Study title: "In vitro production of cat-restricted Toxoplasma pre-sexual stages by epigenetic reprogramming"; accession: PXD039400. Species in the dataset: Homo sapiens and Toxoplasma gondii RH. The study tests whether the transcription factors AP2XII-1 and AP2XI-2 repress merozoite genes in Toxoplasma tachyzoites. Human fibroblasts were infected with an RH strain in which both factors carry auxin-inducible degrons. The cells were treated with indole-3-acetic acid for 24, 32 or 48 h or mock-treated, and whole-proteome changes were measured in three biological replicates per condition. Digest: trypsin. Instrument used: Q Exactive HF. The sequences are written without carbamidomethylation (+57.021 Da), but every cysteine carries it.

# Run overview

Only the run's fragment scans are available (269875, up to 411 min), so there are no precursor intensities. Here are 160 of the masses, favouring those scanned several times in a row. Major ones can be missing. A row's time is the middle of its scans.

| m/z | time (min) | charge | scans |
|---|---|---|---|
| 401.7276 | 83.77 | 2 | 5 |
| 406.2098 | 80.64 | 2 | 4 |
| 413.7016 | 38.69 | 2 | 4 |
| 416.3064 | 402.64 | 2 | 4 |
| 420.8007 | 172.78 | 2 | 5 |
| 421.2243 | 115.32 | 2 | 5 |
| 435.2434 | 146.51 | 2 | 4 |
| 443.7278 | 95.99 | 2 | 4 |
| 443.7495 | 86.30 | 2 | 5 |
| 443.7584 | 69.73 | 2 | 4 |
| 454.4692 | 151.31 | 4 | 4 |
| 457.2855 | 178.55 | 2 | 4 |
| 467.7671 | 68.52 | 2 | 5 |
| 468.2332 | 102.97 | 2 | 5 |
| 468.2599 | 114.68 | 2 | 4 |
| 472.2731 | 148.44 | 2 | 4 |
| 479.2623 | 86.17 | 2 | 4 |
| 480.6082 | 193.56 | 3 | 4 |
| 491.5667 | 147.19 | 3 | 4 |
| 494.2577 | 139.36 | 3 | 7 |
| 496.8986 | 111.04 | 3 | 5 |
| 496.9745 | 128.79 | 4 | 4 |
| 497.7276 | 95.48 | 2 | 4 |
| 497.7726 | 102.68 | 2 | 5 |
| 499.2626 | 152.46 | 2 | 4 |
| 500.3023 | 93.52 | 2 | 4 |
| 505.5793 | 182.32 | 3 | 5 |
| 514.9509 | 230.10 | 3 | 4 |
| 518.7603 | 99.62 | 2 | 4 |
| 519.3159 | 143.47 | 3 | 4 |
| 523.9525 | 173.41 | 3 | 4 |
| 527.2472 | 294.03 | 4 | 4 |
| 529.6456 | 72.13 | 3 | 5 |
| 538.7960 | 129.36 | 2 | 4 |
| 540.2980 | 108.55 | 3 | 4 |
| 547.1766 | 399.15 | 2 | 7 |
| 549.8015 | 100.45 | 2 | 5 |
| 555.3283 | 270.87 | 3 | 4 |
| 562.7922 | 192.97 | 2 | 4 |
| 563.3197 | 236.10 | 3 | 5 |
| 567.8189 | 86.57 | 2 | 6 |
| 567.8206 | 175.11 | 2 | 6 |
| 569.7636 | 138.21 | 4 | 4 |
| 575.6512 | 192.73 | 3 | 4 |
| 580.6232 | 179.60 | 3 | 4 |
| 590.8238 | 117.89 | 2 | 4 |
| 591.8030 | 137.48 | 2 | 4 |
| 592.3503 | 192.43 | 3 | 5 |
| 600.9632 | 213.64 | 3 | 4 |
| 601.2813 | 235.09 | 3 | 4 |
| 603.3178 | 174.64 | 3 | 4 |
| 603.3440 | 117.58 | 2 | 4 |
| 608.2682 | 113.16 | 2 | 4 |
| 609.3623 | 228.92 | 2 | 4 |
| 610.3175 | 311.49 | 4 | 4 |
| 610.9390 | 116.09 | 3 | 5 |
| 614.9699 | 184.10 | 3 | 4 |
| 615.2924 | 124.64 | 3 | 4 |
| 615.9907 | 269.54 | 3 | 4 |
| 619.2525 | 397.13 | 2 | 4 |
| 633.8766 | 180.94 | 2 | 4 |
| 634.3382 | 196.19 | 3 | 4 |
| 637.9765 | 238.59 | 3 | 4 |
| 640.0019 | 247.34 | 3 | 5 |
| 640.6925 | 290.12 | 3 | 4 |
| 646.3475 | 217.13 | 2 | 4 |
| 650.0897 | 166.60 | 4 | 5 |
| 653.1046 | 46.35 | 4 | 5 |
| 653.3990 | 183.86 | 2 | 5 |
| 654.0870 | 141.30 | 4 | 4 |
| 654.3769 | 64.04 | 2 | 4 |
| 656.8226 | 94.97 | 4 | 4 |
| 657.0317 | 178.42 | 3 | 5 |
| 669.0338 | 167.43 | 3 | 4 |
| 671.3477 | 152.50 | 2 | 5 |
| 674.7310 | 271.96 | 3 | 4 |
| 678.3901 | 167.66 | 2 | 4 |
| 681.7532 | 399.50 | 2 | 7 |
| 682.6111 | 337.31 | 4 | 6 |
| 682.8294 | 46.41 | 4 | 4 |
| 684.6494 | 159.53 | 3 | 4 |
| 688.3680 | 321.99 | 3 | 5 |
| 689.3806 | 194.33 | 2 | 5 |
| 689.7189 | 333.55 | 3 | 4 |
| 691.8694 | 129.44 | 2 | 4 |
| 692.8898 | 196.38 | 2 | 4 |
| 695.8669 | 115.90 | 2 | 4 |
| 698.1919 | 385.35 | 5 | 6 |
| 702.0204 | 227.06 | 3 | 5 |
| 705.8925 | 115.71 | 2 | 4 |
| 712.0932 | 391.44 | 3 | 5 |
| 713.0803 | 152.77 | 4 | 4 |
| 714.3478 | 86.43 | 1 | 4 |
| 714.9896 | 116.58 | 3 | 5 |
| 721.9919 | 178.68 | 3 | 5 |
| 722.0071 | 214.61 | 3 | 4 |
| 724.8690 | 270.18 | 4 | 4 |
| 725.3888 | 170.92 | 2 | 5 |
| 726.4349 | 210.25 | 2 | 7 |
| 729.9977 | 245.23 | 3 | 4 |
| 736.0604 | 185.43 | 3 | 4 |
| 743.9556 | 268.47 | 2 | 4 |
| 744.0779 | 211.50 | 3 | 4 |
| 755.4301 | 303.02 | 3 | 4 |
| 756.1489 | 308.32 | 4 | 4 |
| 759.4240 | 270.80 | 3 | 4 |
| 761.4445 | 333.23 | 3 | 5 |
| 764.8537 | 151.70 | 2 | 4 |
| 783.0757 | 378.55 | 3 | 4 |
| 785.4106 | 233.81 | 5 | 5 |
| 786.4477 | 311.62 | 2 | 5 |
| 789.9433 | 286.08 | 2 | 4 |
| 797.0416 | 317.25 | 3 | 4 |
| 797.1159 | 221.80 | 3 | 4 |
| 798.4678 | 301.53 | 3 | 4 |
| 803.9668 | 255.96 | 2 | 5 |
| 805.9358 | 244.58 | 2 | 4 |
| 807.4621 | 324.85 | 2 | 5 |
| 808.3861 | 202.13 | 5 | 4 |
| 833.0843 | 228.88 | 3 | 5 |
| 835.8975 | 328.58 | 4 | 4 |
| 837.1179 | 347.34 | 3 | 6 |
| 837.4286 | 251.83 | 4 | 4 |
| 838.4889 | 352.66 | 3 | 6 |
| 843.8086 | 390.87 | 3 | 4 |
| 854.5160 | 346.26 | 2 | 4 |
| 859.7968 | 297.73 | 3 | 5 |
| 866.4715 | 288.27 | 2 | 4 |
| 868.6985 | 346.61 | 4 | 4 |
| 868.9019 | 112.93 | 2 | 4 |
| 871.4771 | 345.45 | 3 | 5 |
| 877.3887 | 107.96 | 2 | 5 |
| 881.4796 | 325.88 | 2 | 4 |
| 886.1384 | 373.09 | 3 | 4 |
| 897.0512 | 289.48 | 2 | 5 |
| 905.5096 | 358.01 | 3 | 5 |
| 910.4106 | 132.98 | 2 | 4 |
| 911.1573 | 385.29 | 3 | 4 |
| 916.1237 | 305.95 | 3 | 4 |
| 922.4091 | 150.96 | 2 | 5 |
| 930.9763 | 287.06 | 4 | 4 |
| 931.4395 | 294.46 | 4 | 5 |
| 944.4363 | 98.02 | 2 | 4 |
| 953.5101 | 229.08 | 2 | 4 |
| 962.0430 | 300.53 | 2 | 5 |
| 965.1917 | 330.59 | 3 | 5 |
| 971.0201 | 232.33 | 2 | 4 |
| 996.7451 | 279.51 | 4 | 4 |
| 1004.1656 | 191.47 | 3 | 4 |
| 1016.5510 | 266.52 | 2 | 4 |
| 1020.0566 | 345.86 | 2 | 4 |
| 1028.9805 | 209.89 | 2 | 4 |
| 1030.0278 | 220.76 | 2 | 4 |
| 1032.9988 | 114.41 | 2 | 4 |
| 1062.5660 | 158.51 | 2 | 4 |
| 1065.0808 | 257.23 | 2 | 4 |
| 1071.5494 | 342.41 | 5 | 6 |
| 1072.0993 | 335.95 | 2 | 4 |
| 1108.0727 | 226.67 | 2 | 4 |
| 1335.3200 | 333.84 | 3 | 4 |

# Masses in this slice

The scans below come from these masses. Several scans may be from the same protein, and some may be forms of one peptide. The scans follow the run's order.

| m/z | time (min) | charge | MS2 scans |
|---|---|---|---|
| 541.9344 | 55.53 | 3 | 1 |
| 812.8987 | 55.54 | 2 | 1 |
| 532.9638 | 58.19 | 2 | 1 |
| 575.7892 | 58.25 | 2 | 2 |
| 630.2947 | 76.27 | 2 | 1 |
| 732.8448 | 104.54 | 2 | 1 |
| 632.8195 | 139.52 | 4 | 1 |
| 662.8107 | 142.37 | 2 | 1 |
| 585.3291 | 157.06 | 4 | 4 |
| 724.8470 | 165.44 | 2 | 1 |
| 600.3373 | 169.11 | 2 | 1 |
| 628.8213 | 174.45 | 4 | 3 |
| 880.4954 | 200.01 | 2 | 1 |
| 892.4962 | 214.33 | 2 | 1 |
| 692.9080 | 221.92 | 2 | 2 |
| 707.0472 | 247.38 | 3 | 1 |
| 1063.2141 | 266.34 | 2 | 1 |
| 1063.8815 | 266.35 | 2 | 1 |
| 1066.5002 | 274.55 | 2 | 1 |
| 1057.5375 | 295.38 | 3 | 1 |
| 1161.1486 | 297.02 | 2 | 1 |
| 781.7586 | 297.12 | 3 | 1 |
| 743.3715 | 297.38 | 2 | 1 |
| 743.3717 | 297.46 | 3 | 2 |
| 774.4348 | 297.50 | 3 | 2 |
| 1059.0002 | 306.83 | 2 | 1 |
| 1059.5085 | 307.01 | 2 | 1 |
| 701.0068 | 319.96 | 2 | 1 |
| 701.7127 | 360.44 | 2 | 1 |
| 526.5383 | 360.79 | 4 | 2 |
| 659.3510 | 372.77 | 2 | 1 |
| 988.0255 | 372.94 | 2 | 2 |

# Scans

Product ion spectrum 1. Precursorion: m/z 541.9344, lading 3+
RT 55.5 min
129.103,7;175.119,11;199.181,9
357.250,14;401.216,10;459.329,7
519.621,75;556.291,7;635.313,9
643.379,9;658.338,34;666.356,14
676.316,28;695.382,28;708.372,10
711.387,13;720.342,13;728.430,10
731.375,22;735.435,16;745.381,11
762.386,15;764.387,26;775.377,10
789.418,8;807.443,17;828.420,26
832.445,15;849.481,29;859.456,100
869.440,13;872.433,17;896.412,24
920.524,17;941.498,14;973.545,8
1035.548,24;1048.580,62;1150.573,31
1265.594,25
Match: IASSDDDANFEALKK 0.99
Source protein: Putative heat shock protein 101 (TGRH88_071990, A0A7J6K3J3, Toxoplasma gondii)
Annotation: y1-18 at 129.103 | y4 at 459.329 | y13^2+ at 720.342 | y6 at 735.435 | y7-17 at 832.445 | y7 at 849.481 | y8 at 920.524 | y9 at 1035.548 | y10 at 1150.573 | y11 at 1265.594

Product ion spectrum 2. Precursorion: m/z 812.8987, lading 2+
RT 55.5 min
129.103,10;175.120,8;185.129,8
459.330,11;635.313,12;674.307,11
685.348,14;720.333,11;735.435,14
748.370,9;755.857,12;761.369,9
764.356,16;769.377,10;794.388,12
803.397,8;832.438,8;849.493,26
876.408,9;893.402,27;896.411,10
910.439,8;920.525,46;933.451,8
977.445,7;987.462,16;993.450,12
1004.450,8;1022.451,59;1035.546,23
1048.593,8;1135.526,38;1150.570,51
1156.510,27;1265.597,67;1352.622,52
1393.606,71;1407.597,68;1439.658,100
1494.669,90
Match: IASSDDDANFEALKK with an M+1 precursor 0.99
Source protein: Putative heat shock protein 101 (TGRH88_071990, A0A7J6K3J3, Toxoplasma gondii)
Annotation: y1-18 at 129.103 | b2 at 185.129 | y4 at 459.330 | y13^2+ at 720.333 | y6 at 735.435 | y14^2+ at 755.857 | precursor-18^2+ at 803.397 | y7 at 849.493 | y8 at 920.525 | y9 at 1035.546 | y10 at 1150.570 | y11 at 1265.597 | y12 at 1352.622 | y13 at 1439.658

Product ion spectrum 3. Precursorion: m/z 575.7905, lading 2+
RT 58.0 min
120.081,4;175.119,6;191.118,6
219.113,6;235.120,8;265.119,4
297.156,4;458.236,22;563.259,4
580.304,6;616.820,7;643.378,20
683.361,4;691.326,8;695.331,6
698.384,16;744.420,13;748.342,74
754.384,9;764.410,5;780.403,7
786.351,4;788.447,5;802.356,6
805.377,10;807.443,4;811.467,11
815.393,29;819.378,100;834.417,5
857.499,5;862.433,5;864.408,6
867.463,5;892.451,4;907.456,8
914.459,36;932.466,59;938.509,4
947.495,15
Match: AFLAGQEVCR 0.99
Source protein: Putative heat shock protein 101 (TGRH88_071990, A0A7J6K3J3, Toxoplasma gondii)
Annotation: Imm-F at 120.081 | y1 at 175.119 | a2 at 191.118 | b2 at 219.113 | y4 at 563.259 | y5 at 691.326 | y6 at 748.342 | y7-17 at 802.356 | y7 at 819.378 | y8-18 at 914.459 | y8 at 932.466

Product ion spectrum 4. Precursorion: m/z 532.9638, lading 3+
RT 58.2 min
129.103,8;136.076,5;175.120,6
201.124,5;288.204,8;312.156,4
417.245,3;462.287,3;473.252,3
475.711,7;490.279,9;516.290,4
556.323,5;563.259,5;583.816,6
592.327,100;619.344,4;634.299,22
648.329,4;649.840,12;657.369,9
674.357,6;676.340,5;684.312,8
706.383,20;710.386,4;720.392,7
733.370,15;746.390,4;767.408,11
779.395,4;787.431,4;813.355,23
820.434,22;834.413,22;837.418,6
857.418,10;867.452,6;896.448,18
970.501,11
Match: GKLDPVIGREDEIR 0.90
Source protein: Putative heat shock protein 101 (TGRH88_071990, A0A7J6K3J3, Toxoplasma gondii)
Annotation: y1 at 175.120 | y2 at 288.204 | internal DPV at 312.156 | y3 at 417.245 | y10-17^2+ at 583.816 | y10^2+ at 592.327 | y11^2+ at 649.840 | y12^2+ at 706.383 | y7-17 at 857.418 | y8-17 at 970.501

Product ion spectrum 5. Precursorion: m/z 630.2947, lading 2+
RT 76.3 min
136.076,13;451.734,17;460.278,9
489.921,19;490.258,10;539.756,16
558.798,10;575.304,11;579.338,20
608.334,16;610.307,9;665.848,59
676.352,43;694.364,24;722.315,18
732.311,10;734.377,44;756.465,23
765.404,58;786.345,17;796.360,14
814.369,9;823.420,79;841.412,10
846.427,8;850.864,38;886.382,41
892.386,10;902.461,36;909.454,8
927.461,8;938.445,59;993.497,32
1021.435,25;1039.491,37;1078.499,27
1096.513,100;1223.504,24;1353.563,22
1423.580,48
Match: YGTDFTDLAEK 0.99
Source protein: Putative heat shock protein 101 (TGRH88_071990, A0A7J6K3J3, Toxoplasma gondii)
Annotation: Imm-Y at 136.076 | y4 at 460.278 | y10-18^2+ at 539.756 | y5 at 575.304 | y6 at 676.352 | y7 at 823.420 | y8 at 938.445 | y9 at 1039.491 | y10-18 at 1078.499 | y10 at 1096.513

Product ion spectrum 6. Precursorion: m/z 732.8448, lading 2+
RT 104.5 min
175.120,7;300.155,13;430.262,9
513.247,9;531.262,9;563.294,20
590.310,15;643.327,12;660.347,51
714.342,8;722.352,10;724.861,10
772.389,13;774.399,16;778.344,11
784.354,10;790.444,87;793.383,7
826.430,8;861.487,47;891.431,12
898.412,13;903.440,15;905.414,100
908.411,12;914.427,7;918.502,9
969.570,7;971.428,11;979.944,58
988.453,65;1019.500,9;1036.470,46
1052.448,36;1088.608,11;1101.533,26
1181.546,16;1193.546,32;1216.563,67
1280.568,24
Match: AIDLM(ox)DEACAIAR 0.99
Source protein: Putative heat shock protein 101 (TGRH88_071990, A0A7J6K3J3, Toxoplasma gondii)
Annotation: y1 at 175.120 | b3 at 300.155 | y5 at 590.310 | y7-18 at 772.389 | y8 at 905.414 | y9-64 at 988.453 | y9 at 1052.448 | y10-64 at 1101.533 | y11-64 at 1216.563 | y11 at 1280.568

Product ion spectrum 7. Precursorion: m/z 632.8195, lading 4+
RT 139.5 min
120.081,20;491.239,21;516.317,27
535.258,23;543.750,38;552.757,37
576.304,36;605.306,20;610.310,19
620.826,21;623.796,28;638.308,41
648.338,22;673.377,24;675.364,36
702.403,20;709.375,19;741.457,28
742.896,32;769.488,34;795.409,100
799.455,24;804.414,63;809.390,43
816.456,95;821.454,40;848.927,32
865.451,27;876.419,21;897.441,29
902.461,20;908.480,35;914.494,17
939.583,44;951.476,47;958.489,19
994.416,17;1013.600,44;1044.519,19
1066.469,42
Match: FPQQHPPPDFPSPNHSLM(ox)AVLR 0.60 or none of these 0.40
Source protein: Putative heat shock protein 101 (TGRH88_071990, A0A7J6K3J3, Toxoplasma gondii), if the peptide is right
Annotation: Imm-F at 120.081 | a5 at 610.310 | y11^2+ at 620.826 | b5 at 638.308 | y7-64 at 741.457 | y13^2+ at 742.896 | y15^2+ at 848.927 | y16-64^2+ at 865.451 | y16^2+ at 897.441
Likely co-fragmented peptide: HLVGVDSLIGPETQIGEK/3 at m/z 631.34, with y6 at 675.364 | y7 at 804.414 | b8 at 821.454 | y9 at 958.489

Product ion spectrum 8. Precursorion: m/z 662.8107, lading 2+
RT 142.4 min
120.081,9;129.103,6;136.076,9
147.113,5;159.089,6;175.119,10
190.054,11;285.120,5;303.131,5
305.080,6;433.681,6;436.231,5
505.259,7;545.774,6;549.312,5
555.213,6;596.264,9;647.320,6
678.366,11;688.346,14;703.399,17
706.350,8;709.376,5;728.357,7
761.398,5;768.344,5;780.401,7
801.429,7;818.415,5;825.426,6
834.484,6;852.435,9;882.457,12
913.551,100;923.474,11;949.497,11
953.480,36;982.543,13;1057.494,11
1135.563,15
Match: (ac)-M(ox)DADSWTTLVK 0.90
Source protein: Putative heat shock protein 101 (TGRH88_071990, A0A7J6K3J3, Toxoplasma gondii)
Annotation: y1-18 at 129.103 | y1 at 147.113 | Imm-W at 159.089 | b1 at 190.054 | b2 at 305.080 | y7 at 834.484 | y8 at 949.497 | y10 at 1135.563

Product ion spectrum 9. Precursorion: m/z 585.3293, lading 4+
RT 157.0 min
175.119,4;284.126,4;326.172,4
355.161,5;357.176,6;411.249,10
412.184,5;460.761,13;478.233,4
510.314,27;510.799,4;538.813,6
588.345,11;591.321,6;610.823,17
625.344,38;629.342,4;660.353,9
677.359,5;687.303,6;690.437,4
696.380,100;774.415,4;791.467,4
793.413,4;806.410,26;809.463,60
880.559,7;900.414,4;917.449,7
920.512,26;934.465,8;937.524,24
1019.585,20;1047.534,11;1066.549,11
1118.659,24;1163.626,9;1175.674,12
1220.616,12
Match: THKPLLTEVVGPEQIADVVHR 0.99
Source protein: Putative heat shock protein 101 (TGRH88_071990, A0A7J6K3J3, Toxoplasma gondii)
Annotation: y1 at 175.119 | internal GPE at 284.126 | internal PEQ at 355.161 | y3 at 411.249 | internal GPEQ at 412.184 | b8^2+ at 460.761 | y4 at 510.314 | b11^2+ at 588.345 | y11^2+ at 610.823 | y5 at 625.344 | y12^2+ at 660.353 | b6 at 690.437 | y6 at 696.380 | y14^2+ at 774.415 | b7 at 791.467 | y7 at 809.463 | b8 at 920.512 | y8 at 937.524 | b9 at 1019.585 | y9 at 1066.549 | b10 at 1118.659 | y10 at 1163.626 | b11 at 1175.674 | y11 at 1220.616

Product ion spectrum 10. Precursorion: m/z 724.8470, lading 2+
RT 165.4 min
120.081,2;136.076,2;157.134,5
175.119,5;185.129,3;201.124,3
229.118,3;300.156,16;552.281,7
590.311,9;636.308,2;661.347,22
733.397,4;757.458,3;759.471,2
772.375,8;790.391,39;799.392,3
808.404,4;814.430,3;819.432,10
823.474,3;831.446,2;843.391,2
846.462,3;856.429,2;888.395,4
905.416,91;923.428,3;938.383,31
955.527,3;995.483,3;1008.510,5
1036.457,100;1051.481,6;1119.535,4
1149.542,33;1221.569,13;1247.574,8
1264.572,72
Relative to scan 6, this peptide measures about 16.00 Da lighter. Recurring here: scan 6's b3, y1, y5 and y8. Moved by the same mass: that scan's y9 to 1036.457, y11 to 1264.572.
Match: AIDLMDEACAIAR 0.99
Source protein: Putative heat shock protein 101 (TGRH88_071990, A0A7J6K3J3, Toxoplasma gondii)
Annotation: a2 at 157.134 | y1 at 175.119 | b2 at 185.129 | internal ID-28 at 201.124 | internal ID at 229.118 | b3 at 300.156 | y5 at 590.311 | y6 at 661.347 | y7-18 at 772.375 | y7 at 790.391 | y8-17 at 888.395 | y8 at 905.416 | y9 at 1036.457 | y10 at 1149.542 | y11 at 1264.572

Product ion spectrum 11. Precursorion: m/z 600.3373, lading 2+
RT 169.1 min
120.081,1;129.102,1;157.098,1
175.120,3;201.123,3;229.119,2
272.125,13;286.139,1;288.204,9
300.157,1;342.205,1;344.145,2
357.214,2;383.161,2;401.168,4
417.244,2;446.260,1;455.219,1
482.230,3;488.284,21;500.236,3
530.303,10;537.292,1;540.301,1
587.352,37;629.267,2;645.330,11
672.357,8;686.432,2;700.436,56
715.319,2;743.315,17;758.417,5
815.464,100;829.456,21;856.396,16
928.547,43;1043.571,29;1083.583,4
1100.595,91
Match: VGDLDLVAELR 0.99
Source protein: Putative heat shock protein 101 (TGRH88_071990, A0A7J6K3J3, Toxoplasma gondii)
Annotation: a2 at 129.102 | b2 at 157.098 | y1 at 175.120 | internal DL-28 at 201.123 | internal DL at 229.119 | b3 at 272.125 | internal GDL at 286.139 | y2 at 288.204 | internal VAE at 300.157 | y6-17^2+ at 342.205 | internal DLD at 344.145 | internal GDLD at 401.168 | y3 at 417.244 | b5-18 at 482.230 | y4 at 488.284 | b5 at 500.236 | y5 at 587.352 | y6 at 700.436 | y7 at 815.464 | y8 at 928.547 | y9 at 1043.571 | y10 at 1100.595
Likely co-fragmented peptide: AHFDTGNLLALDLQNR/3 at m/z 599.98, with y4 at 530.303 | b6 at 629.267 | y5 at 645.330 | b7 at 743.315 | y6 at 758.417 | y7 at 829.456 | b8 at 856.396

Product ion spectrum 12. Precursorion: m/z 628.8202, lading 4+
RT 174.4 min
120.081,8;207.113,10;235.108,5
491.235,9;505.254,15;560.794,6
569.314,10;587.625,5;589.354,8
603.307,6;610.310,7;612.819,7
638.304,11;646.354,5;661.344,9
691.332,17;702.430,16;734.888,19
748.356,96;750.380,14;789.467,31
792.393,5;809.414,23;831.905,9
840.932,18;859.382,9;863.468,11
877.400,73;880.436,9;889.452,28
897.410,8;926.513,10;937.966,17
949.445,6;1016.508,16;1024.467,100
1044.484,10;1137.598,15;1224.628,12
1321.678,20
Match: FPQQHPPPDFPSPNHSLMAVLR 0.99
Source protein: Putative heat shock protein 101 (TGRH88_071990, A0A7J6K3J3, Toxoplasma gondii)
Annotation: Imm-F at 120.081 | internal PQQH at 491.235 | y10-17^2+ at 560.794 | y10^2+ at 569.314 | y5 at 589.354 | a5 at 610.310 | y11^2+ at 612.819 | b5 at 638.304 | y12^2+ at 661.344 | y6 at 702.430 | y13^2+ at 734.888 | y7 at 789.467 | y14^2+ at 792.393 | y15-18^2+ at 831.905 | y15^2+ at 840.932 | y16-18^2+ at 880.436 | y16^2+ at 889.452 | b16-17^2+ at 897.410 | y8 at 926.513 | y17^2+ at 937.966 | b9 at 1044.484 | y10 at 1137.598 | y11 at 1224.628 | y12 at 1321.678

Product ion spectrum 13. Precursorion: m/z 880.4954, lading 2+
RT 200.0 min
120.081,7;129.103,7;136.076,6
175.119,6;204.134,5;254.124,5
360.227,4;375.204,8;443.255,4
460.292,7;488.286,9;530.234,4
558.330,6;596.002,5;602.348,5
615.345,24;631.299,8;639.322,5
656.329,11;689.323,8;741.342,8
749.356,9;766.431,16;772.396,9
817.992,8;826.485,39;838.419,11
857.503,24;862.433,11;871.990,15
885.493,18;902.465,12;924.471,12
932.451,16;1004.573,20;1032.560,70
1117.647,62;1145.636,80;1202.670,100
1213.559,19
Match: NRPIGSFLFLGPTGVGK 0.90
Source protein: Putative heat shock protein 101 (TGRH88_071990, A0A7J6K3J3, Toxoplasma gondii)
Annotation: Imm-F at 120.081 | y1-18 at 129.103 | y2 at 204.134 | b2-17 at 254.124 | y4 at 360.227 | b8^2+ at 443.255 | y6 at 558.330 | y7 at 615.345 | b7 at 772.396 | y9-18 at 857.503 | precursor-17^2+ at 871.990 | b8 at 885.493 | a9 at 1004.573 | b9 at 1032.560 | y11-18 at 1117.647 | b10 at 1145.636 | b11 at 1202.670

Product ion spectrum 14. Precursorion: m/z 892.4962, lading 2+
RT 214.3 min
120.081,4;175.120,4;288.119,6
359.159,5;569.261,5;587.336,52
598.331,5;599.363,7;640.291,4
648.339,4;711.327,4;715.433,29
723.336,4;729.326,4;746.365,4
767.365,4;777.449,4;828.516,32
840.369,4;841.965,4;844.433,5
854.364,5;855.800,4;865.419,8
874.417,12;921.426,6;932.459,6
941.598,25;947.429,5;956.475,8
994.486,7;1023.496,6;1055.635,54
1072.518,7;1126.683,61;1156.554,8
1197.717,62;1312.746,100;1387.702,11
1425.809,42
Match: TEGALDAANLLKPMLAR 0.99
Source protein: Putative heat shock protein 101 (TGRH88_071990, A0A7J6K3J3, Toxoplasma gondii)
Annotation: y1 at 175.120 | b3 at 288.119 | b4 at 359.159 | b6-18 at 569.261 | y5 at 587.336 | y11^2+ at 599.363 | b7-18 at 640.291 | b8-18 at 711.327 | y6 at 715.433 | y15^2+ at 777.449 | y7 at 828.516 | y16^2+ at 841.965 | y8 at 941.598 | b10 at 956.475 | y9 at 1055.635 | y10 at 1126.683 | y11 at 1197.717 | y12 at 1312.746

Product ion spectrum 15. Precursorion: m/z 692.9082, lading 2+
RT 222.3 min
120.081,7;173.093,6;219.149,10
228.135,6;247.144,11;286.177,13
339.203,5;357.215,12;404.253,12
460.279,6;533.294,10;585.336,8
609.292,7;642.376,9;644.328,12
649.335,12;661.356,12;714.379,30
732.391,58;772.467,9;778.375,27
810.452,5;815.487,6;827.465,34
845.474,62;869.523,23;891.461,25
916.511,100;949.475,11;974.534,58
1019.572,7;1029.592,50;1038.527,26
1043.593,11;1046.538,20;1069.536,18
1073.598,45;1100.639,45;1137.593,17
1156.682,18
Match: VQLEVELLALEK with an M+1 precursor 0.45 or none of these 0.55
Source protein: Putative heat shock protein 101 (TGRH88_071990, A0A7J6K3J3, Toxoplasma gondii), if the peptide is right
Annotation: b2 at 228.135 | y4 at 460.279 | y7 at 815.487 | y9 at 1043.593 | y10 at 1156.682

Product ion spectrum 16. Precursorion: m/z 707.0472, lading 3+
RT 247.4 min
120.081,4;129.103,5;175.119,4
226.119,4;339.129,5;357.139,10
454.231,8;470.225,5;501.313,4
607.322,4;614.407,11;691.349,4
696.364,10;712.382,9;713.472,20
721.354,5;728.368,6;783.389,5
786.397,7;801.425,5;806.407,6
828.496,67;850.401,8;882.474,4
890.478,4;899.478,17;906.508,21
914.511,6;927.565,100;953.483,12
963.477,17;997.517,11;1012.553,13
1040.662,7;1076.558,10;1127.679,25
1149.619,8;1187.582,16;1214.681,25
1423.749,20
Match: KNPQLDPLHLLEAM(ox)LQDK 0.90
Source protein: Putative heat shock protein 101 (TGRH88_071990, A0A7J6K3J3, Toxoplasma gondii)
Annotation: y1-18 at 129.103 | b2-17 at 226.119 | internal PQLD at 454.231 | y10^2+ at 607.322 | b6 at 696.364 | y12^2+ at 712.382 | y6 at 721.354 | y7-64 at 786.397 | y7 at 850.401 | y15^2+ at 890.478 | y8-64 at 899.478 | b8 at 906.508 | y8 at 963.477 | y9 at 1076.558 | y10-64 at 1149.619 | y12 at 1423.749

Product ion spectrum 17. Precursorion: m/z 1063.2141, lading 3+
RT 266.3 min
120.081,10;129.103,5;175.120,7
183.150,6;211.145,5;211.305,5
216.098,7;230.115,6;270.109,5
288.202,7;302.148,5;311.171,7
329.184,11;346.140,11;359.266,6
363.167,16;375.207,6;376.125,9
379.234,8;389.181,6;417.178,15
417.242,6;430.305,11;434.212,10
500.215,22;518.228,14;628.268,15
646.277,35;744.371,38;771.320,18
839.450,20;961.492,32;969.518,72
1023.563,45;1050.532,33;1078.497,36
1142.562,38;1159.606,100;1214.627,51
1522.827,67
Match: QSFATQVLSQCPGDFEQLKEDVHLAVLK 0.60 or none of these 0.40
Source protein: Putative heat shock protein 101 (TGRH88_071990, A0A7J6K3J3, Toxoplasma gondii), if the peptide is right
Annotation: Imm-F at 120.081 | y1-18 at 129.103 | b2 at 216.098 | internal PGD at 270.109 | internal TQV-18 at 311.171 | internal TQV at 329.184 | b3-17 at 346.140 | y3 at 359.266 | b3 at 363.167 | b4-17 at 417.178 | y4 at 430.305 | b5-17 at 518.228 | b6-17 at 646.277 | b7-18 at 744.371 | y17^2+ at 969.518

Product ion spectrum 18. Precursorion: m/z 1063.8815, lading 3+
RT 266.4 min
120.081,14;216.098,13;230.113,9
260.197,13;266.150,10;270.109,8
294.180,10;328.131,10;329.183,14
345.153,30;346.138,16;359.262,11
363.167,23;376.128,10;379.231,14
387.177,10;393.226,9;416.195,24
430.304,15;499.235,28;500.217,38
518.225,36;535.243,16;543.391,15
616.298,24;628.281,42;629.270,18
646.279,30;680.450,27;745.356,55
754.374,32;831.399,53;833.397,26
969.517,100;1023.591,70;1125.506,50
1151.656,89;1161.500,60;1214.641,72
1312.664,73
Match: QSFATQVLSQCPGDFEQLKEDVHLAVLK with an M+2 precursor 0.90
Source protein: Putative heat shock protein 101 (TGRH88_071990, A0A7J6K3J3, Toxoplasma gondii)
Annotation: Imm-F at 120.081 | b2 at 216.098 | internal TQ at 230.113 | y2 at 260.197 | internal PGD at 270.109 | internal TQV at 329.183 | b3-18 at 345.153 | b3-17 at 346.138 | y3 at 359.262 | b3 at 363.167 | internal SQC at 376.128 | b4-18 at 416.195 | y4 at 430.304 | b5-17 at 518.225 | b5 at 535.243 | y5 at 543.391 | b6-17 at 646.279 | y6 at 680.450 | b7-17 at 745.356 | y17^2+ at 969.517 | y9 at 1023.591 | y10 at 1151.656

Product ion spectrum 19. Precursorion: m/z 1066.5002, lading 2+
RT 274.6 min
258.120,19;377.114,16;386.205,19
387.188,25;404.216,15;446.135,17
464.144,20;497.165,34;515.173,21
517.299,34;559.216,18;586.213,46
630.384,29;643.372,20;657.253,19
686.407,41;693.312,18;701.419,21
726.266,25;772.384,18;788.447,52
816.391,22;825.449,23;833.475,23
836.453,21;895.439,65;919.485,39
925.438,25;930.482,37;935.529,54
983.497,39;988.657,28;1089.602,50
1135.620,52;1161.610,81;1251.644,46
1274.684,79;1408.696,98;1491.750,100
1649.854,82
Match: M(ox)NDSLM(ox)SADSLFSALIQEK 0.99
Source protein: Putative heat shock protein 101 (TGRH88_071990, A0A7J6K3J3, Toxoplasma gondii)
Annotation: b3 at 377.114 | y3-18 at 386.205 | y3-17 at 387.188 | y3 at 404.216 | b4-18 at 446.135 | b4 at 464.144 | y4 at 517.299 | b5-18 at 559.216 | y5 at 630.384 | y6 at 701.419 | y7 at 788.447 | y8 at 935.529 | y10 at 1135.620

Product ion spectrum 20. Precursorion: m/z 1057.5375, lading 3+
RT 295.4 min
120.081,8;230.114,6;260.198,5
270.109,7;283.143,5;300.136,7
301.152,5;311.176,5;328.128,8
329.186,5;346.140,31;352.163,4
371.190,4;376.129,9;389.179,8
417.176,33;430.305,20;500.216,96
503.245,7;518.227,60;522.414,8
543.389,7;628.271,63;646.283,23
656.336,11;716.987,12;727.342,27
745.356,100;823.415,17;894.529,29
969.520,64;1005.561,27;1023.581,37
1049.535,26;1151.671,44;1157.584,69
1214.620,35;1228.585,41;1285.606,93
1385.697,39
Match: (pyro)-QSFATQVLSQCPGDFEQLKEDVHLAVLK 0.90
Source protein: Putative heat shock protein 101 (TGRH88_071990, A0A7J6K3J3, Toxoplasma gondii)
Annotation: Imm-F at 120.081 | internal TQ at 230.114 | y2 at 260.198 | internal PGD at 270.109 | internal ATQ at 301.152 | b3-18 at 328.128 | b3 at 346.140 | internal DVH at 352.163 | internal EQL at 371.190 | internal SQC at 376.129 | a4 at 389.179 | b4 at 417.176 | y4 at 430.305 | b5-18 at 500.216 | b5 at 518.227 | y5 at 543.389 | b6-18 at 628.271 | b6 at 646.283 | b7-18 at 727.342 | b7 at 745.356 | y8 at 894.529 | y17^2+ at 969.520 | y9-18 at 1005.561 | y9 at 1023.581 | y18^2+ at 1049.535 | y10 at 1151.671

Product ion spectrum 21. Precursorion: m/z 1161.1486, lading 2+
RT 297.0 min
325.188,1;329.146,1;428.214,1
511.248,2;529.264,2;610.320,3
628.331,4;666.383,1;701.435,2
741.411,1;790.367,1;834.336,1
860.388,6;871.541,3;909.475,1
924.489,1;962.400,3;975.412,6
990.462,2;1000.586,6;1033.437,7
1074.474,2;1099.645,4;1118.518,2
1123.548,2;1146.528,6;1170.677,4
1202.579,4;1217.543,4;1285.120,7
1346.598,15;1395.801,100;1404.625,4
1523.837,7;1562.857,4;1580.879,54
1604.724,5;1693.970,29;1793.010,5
Match: SLAEQVIGQPQAVEAVTQAILR 0.90
Source protein: Putative heat shock protein 101 (TGRH88_071990, A0A7J6K3J3, Toxoplasma gondii)
Annotation: internal AEQ at 329.146 | internal AEQV at 428.214 | b5-18 at 511.248 | b5 at 529.264 | b6-18 at 610.320 | b6 at 628.331 | y6 at 701.435 | b7 at 741.411 | y8 at 871.541 | b9-17 at 909.475 | y9 at 1000.586 | y10 at 1099.645 | y11 at 1170.677 | y13 at 1395.801 | y14 at 1523.837 | y15-18 at 1562.857 | y15 at 1580.879 | y16 at 1693.970 | y17 at 1793.010

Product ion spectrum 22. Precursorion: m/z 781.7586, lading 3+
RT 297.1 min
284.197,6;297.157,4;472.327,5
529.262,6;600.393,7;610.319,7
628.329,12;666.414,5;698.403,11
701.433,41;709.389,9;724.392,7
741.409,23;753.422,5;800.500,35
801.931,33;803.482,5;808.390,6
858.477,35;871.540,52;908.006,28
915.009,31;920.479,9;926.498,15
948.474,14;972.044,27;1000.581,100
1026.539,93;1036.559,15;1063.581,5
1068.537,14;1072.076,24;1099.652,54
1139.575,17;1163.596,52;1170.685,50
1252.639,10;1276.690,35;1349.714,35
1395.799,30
Match: unassigned

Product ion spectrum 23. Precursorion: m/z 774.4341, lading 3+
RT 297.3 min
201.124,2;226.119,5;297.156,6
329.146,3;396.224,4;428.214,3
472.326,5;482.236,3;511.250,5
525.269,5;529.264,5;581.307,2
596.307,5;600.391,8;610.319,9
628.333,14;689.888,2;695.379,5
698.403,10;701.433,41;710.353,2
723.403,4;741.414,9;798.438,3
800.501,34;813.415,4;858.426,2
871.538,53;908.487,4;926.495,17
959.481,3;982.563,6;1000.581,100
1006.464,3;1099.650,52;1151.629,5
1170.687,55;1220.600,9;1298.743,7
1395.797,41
The same neutral mass as scan 21, in a different charge state and at about the same time. Recurring here: that scan's b6, b7, y6, y8, y9, y10, y11 and y13.
Match: SLAEQVIGQPQAVEAVTQAILR 0.99
Source protein: Putative heat shock protein 101 (TGRH88_071990, A0A7J6K3J3, Toxoplasma gondii)
Annotation: b2 at 201.124 | internal QP at 226.119 | internal PQA at 297.156 | internal AEQ at 329.146 | internal IGQP at 396.224 | internal AEQV at 428.214 | y4 at 472.326 | b5-18 at 511.250 | internal PQAVE at 525.269 | b5 at 529.264 | internal PQAVEA at 596.307 | y5 at 600.391 | b6-18 at 610.319 | b6 at 628.333 | y13-17^2+ at 689.888 | y13^2+ at 698.403 | y6 at 701.433 | b7-18 at 723.403 | b7 at 741.414 | b8 at 798.438 | y7 at 800.501 | y8 at 871.538 | b9-18 at 908.487 | b9 at 926.495 | y9-18 at 982.563 | y9 at 1000.581 | y10 at 1099.650 | y11 at 1170.687 | y12 at 1298.743 | y13 at 1395.797

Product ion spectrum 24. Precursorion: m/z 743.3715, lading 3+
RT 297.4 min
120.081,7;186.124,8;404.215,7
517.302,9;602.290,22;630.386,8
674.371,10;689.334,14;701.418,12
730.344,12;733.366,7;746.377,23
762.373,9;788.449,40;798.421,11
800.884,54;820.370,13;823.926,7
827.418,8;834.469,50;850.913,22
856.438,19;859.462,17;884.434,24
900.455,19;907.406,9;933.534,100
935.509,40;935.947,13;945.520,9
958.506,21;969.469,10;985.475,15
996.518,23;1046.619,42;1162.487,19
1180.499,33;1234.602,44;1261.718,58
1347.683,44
Relative to scan 19, this peptide measures about 96.11 Da heavier. Shared peaks include that scan's y3, y4, y5, y6, y7 and y8.
Match: KMNDSLMSADSLFSALIQEK 0.99
Source protein: Putative heat shock protein 101 (TGRH88_071990, A0A7J6K3J3, Toxoplasma gondii)
Annotation: Imm-F at 120.081 | y3 at 404.215 | y4 at 517.302 | y5 at 630.386 | b6 at 689.334 | y6 at 701.418 | y7 at 788.449 | b7 at 820.370 | b8 at 907.406 | y8 at 935.509 | b11-18 at 1162.487 | b11 at 1180.499

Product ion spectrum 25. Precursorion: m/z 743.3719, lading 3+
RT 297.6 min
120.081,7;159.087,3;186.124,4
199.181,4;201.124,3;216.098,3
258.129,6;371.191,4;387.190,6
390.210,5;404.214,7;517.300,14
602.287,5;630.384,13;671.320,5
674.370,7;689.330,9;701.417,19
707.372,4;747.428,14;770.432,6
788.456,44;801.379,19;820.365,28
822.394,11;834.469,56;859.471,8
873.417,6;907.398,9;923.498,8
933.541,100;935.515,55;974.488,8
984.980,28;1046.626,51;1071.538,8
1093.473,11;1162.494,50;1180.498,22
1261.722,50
The same precursor as scan 24 and at about the same time. Recurring here: that scan's b8, b11, y3, y4, y5, y6, y7 and y8.
Match: KMNDSLMSADSLFSALIQEK 0.99
Source protein: Putative heat shock protein 101 (TGRH88_071990, A0A7J6K3J3, Toxoplasma gondii)
Annotation: Imm-F at 120.081 | internal SL at 201.124 | internal IQE at 371.191 | y3-17 at 387.190 | y3 at 404.214 | y4 at 517.300 | y5 at 630.384 | b6-18 at 671.320 | b6 at 689.330 | y6 at 701.417 | y7-18 at 770.432 | y7 at 788.456 | b7 at 820.365 | b8 at 907.398 | y8 at 935.515 | y18^2+ at 984.980 | b10 at 1093.473 | b11-18 at 1162.494 | b11 at 1180.498

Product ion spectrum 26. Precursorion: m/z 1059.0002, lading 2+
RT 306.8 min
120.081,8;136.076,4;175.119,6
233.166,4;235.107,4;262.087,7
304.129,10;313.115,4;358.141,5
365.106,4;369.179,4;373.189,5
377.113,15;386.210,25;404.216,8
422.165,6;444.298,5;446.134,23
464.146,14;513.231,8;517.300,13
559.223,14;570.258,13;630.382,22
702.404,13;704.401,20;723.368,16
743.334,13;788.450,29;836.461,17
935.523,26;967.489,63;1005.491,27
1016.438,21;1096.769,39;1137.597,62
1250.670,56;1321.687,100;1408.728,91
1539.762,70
Match: M(ox)NDSLMSADSLFSALIQEK with an M+1 precursor 0.99
Source protein: Putative heat shock protein 101 (TGRH88_071990, A0A7J6K3J3, Toxoplasma gondii)
Annotation: Imm-F at 120.081 | internal FS at 235.107 | b2 at 262.087 | b3-64 at 313.115 | b3 at 377.113 | y3-18 at 386.210 | y3 at 404.216 | b4-18 at 446.134 | b4 at 464.146 | b5-64 at 513.231 | y4 at 517.300 | b5-18 at 559.223 | y5 at 630.382 | y7 at 788.450 | y8 at 935.523 | y11 at 1250.670 | y12 at 1321.687 | y13 at 1408.728 | y14 at 1539.762

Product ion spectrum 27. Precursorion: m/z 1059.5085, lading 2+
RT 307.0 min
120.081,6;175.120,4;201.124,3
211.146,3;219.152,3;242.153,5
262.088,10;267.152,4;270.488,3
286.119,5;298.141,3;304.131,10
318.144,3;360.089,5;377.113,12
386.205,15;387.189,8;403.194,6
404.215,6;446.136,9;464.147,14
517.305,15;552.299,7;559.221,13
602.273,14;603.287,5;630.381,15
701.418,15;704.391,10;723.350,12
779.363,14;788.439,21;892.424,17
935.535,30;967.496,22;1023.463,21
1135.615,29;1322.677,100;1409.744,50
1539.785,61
Match: M(ox)NDSLMSADSLFSALIQEK with an M+2 precursor 0.99
Source protein: Putative heat shock protein 101 (TGRH88_071990, A0A7J6K3J3, Toxoplasma gondii)
Annotation: Imm-F at 120.081 | internal SL at 201.124 | internal IQ at 242.153 | b2 at 262.088 | b3-17 at 360.089 | b3 at 377.113 | y3-18 at 386.205 | y3-17 at 387.189 | y3 at 404.215 | b4-18 at 446.136 | b4 at 464.147 | y4 at 517.305 | b5-18 at 559.221 | y5 at 630.381 | y6 at 701.418 | y7 at 788.439 | y8 at 935.535 | y10 at 1135.615 | y14 at 1539.785

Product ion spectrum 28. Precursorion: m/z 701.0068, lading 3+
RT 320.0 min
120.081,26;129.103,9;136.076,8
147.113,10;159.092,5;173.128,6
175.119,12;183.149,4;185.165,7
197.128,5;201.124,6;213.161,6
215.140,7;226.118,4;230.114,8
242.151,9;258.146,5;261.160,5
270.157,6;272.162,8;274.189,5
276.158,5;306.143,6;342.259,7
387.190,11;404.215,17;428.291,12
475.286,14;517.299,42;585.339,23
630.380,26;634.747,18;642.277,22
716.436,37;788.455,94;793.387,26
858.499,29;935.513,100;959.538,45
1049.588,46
Match: MNDSLMSADSLFSALIQEK with an M+1 precursor 0.85 or none of these 0.15
Source protein: Putative heat shock protein 101 (TGRH88_071990, A0A7J6K3J3, Toxoplasma gondii)
Annotation: Imm-F at 120.081 | y1-18 at 129.103 | y1 at 147.113 | internal SL-28 at 173.128 | internal SL at 201.124 | internal IQ at 242.151 | y2-18 at 258.146 | internal LF at 261.160 | internal SAL at 272.162 | y2 at 276.158 | internal FSA at 306.143 | y3-17 at 387.190 | y3 at 404.215 | y4 at 517.299 | y5 at 630.380 | y7 at 788.455 | y8 at 935.513

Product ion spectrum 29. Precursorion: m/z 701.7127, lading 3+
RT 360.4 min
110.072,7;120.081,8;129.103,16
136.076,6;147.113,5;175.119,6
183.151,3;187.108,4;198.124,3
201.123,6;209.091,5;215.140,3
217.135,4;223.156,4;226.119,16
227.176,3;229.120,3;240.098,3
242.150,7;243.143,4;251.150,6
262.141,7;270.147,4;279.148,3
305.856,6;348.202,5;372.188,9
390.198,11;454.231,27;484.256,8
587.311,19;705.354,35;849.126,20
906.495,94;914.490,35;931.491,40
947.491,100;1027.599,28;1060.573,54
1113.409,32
Against scan 16, this peptide measures about 16.00 Da lighter. The peaks in common include that scan's b8. Shifted by that mass: scan 16's y6 to 705.354, y8 to 947.491, y9 to 1060.573.
Match: KNPQLDPLHLLEAMLQDK 0.90
Source protein: Putative heat shock protein 101 (TGRH88_071990, A0A7J6K3J3, Toxoplasma gondii)
Annotation: Imm-H at 110.072 | y1-18 at 129.103 | y1 at 147.113 | internal LD-28 at 201.123 | internal LH-28 at 223.156 | b2-17 at 226.119 | internal LL at 227.176 | internal LD at 229.120 | internal QL at 242.150 | b2 at 243.143 | internal LH at 251.150 | y2 at 262.141 | internal PLH at 348.202 | y3-18 at 372.188 | y3 at 390.198 | internal PQLD at 454.231 | y6 at 705.354 | b8 at 906.495 | y8 at 947.491 | y9 at 1060.573

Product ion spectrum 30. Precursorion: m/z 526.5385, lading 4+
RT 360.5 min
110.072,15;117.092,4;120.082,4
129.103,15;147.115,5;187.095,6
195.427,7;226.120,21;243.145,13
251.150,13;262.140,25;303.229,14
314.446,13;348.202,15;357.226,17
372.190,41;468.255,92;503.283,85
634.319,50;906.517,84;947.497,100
Same neutral mass as scan 29, at another charge and at about the same time. The peaks in common include scan 29's b2, y1, y2 and y8.
Match: KNPQLDPLHLLEAMLQDK 0.90
Source protein: Putative heat shock protein 101 (TGRH88_071990, A0A7J6K3J3, Toxoplasma gondii)
Annotation: Imm-H at 110.072 | y1-18 at 129.103 | y1 at 147.115 | b2-17 at 226.120 | b2 at 243.145 | internal LH at 251.150 | y2 at 262.140 | internal PLH at 348.202 | y3-18 at 372.190 | b4 at 468.255 | y4 at 503.283 | y5 at 634.319 | b8 at 906.517 | y8 at 947.497

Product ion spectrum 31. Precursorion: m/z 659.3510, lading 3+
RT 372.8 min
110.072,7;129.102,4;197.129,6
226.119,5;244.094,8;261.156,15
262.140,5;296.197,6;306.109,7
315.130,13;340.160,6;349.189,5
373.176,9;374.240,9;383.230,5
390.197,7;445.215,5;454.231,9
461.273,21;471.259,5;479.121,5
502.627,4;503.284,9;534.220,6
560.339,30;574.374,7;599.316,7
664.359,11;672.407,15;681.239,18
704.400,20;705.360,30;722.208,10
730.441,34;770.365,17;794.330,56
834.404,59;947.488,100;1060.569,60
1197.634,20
Match: NPQLDPLHLLEAMLQDK with an M+1 precursor 0.98
Source protein: Putative heat shock protein 101 (TGRH88_071990, A0A7J6K3J3, Toxoplasma gondii)
Annotation: Imm-H at 110.072 | y1-18 at 129.102 | internal PQ at 226.119 | internal QD at 244.094 | y2 at 262.140 | b3 at 340.160 | y3-17 at 373.176 | y3 at 390.197 | internal LEAM at 445.215 | internal PQLD at 454.231 | y4 at 503.284 | internal PLHLL at 574.374 | y10^2+ at 599.316 | y12^2+ at 704.400 | y6 at 705.360 | y7 at 834.404 | y8 at 947.488 | y9 at 1060.569 | y10 at 1197.634

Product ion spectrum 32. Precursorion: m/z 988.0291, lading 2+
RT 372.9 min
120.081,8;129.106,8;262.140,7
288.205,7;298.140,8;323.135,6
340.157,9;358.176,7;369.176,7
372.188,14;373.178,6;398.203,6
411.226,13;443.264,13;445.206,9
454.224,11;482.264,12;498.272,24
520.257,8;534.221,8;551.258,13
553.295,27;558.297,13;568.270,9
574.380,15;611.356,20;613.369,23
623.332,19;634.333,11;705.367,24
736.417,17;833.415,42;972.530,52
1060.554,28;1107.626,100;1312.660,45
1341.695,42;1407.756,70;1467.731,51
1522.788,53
Against scan 29, the neutral mass is about 128.07 Da lighter. Recurring here: that scan's y2, y6 and y9.
Match: NPQLDPLHLLEAMLQDK 0.90
Source protein: Putative heat shock protein 101 (TGRH88_071990, A0A7J6K3J3, Toxoplasma gondii)
Annotation: y2 at 262.140 | b3-17 at 323.135 | b3 at 340.157 | y3-18 at 372.188 | y3-17 at 373.178 | internal PQLD at 454.224 | b5 at 568.270 | y5 at 634.333 | y6 at 705.367 | y9 at 1060.554 | b12 at 1341.695 | y12 at 1407.756 | y13 at 1522.788

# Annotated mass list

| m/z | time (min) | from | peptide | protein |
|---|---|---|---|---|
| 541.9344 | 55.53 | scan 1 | IASSDDDANFEALKK | Putative heat shock protein 101 (A0A7J6K3J3) |
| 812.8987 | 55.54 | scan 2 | IASSDDDANFEALKK with an M+1 precursor | Putative heat shock protein 101 (A0A7J6K3J3) |
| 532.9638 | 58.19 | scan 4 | GKLDPVIGREDEIR | Putative heat shock protein 101 (A0A7J6K3J3) |
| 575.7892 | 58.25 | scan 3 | AFLAGQEVCR | Putative heat shock protein 101 (A0A7J6K3J3) |
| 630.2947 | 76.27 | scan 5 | YGTDFTDLAEK | Putative heat shock protein 101 (A0A7J6K3J3) |
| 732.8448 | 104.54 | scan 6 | AIDLM(ox)DEACAIAR | Putative heat shock protein 101 (A0A7J6K3J3) |
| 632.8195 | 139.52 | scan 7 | FPQQHPPPDFPSPNHSLM(ox)AVLR (uncertain) | Putative heat shock protein 101 (A0A7J6K3J3), if the peptide is right |
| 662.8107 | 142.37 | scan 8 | (ac)-M(ox)DADSWTTLVK | Putative heat shock protein 101 (A0A7J6K3J3) |
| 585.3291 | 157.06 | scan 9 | THKPLLTEVVGPEQIADVVHR | Putative heat shock protein 101 (A0A7J6K3J3) |
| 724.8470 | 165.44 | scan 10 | AIDLMDEACAIAR | Putative heat shock protein 101 (A0A7J6K3J3) |
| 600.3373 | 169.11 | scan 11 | VGDLDLVAELR | Putative heat shock protein 101 (A0A7J6K3J3) |
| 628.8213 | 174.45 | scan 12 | FPQQHPPPDFPSPNHSLMAVLR | Putative heat shock protein 101 (A0A7J6K3J3) |
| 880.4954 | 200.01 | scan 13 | NRPIGSFLFLGPTGVGK | Putative heat shock protein 101 (A0A7J6K3J3) |
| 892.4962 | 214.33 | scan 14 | TEGALDAANLLKPMLAR | Putative heat shock protein 101 (A0A7J6K3J3) |
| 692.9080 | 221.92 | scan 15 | VQLEVELLALEK with an M+1 precursor (only a guess) | Putative heat shock protein 101 (A0A7J6K3J3), if the peptide is right |
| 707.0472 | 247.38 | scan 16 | KNPQLDPLHLLEAM(ox)LQDK | Putative heat shock protein 101 (A0A7J6K3J3) |
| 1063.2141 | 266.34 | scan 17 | QSFATQVLSQCPGDFEQLKEDVHLAVLK (uncertain) | Putative heat shock protein 101 (A0A7J6K3J3), if the peptide is right |
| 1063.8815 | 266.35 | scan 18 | QSFATQVLSQCPGDFEQLKEDVHLAVLK with an M+2 precursor | Putative heat shock protein 101 (A0A7J6K3J3) |
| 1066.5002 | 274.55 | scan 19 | M(ox)NDSLM(ox)SADSLFSALIQEK | Putative heat shock protein 101 (A0A7J6K3J3) |
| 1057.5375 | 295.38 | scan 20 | (pyro)-QSFATQVLSQCPGDFEQLKEDVHLAVLK | Putative heat shock protein 101 (A0A7J6K3J3) |
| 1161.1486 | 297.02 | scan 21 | SLAEQVIGQPQAVEAVTQAILR | Putative heat shock protein 101 (A0A7J6K3J3) |
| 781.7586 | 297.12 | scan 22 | unknown | - |
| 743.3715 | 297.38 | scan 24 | KMNDSLMSADSLFSALIQEK | Putative heat shock protein 101 (A0A7J6K3J3) |
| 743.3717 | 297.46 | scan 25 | KMNDSLMSADSLFSALIQEK | Putative heat shock protein 101 (A0A7J6K3J3) |
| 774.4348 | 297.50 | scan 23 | SLAEQVIGQPQAVEAVTQAILR | Putative heat shock protein 101 (A0A7J6K3J3) |
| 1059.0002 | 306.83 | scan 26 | M(ox)NDSLMSADSLFSALIQEK with an M+1 precursor | Putative heat shock protein 101 (A0A7J6K3J3) |
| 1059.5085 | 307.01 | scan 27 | M(ox)NDSLMSADSLFSALIQEK with an M+2 precursor | Putative heat shock protein 101 (A0A7J6K3J3) |
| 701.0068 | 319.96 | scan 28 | MNDSLMSADSLFSALIQEK with an M+1 precursor | Putative heat shock protein 101 (A0A7J6K3J3) |
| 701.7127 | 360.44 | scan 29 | KNPQLDPLHLLEAMLQDK | Putative heat shock protein 101 (A0A7J6K3J3) |
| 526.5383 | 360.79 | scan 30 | KNPQLDPLHLLEAMLQDK | Putative heat shock protein 101 (A0A7J6K3J3) |
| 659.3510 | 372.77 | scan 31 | NPQLDPLHLLEAMLQDK with an M+1 precursor | Putative heat shock protein 101 (A0A7J6K3J3) |
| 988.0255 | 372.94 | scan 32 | NPQLDPLHLLEAMLQDK | Putative heat shock protein 101 (A0A7J6K3J3) |

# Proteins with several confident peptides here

- Scans 1, 2, 3, 4, 5, 6, 8, 9, 10, 11, 12, 13, 14, 16, 18, 19, 20, 21, 23, 24, 25, 26, 27, 28, 29, 30, 31 and 32: 17 peptides of Putative heat shock protein 101 (TGRH88_071990, A0A7J6K3J3, Toxoplasma gondii). These scans cover residues 1-11, 13-22, 25-92, 100-119, 148-187, 287-303, 388-400, 490-500, 524-544, 567-588 and 597-613 of its 927 residues. Scans 7, 15 and 17 may belong here too.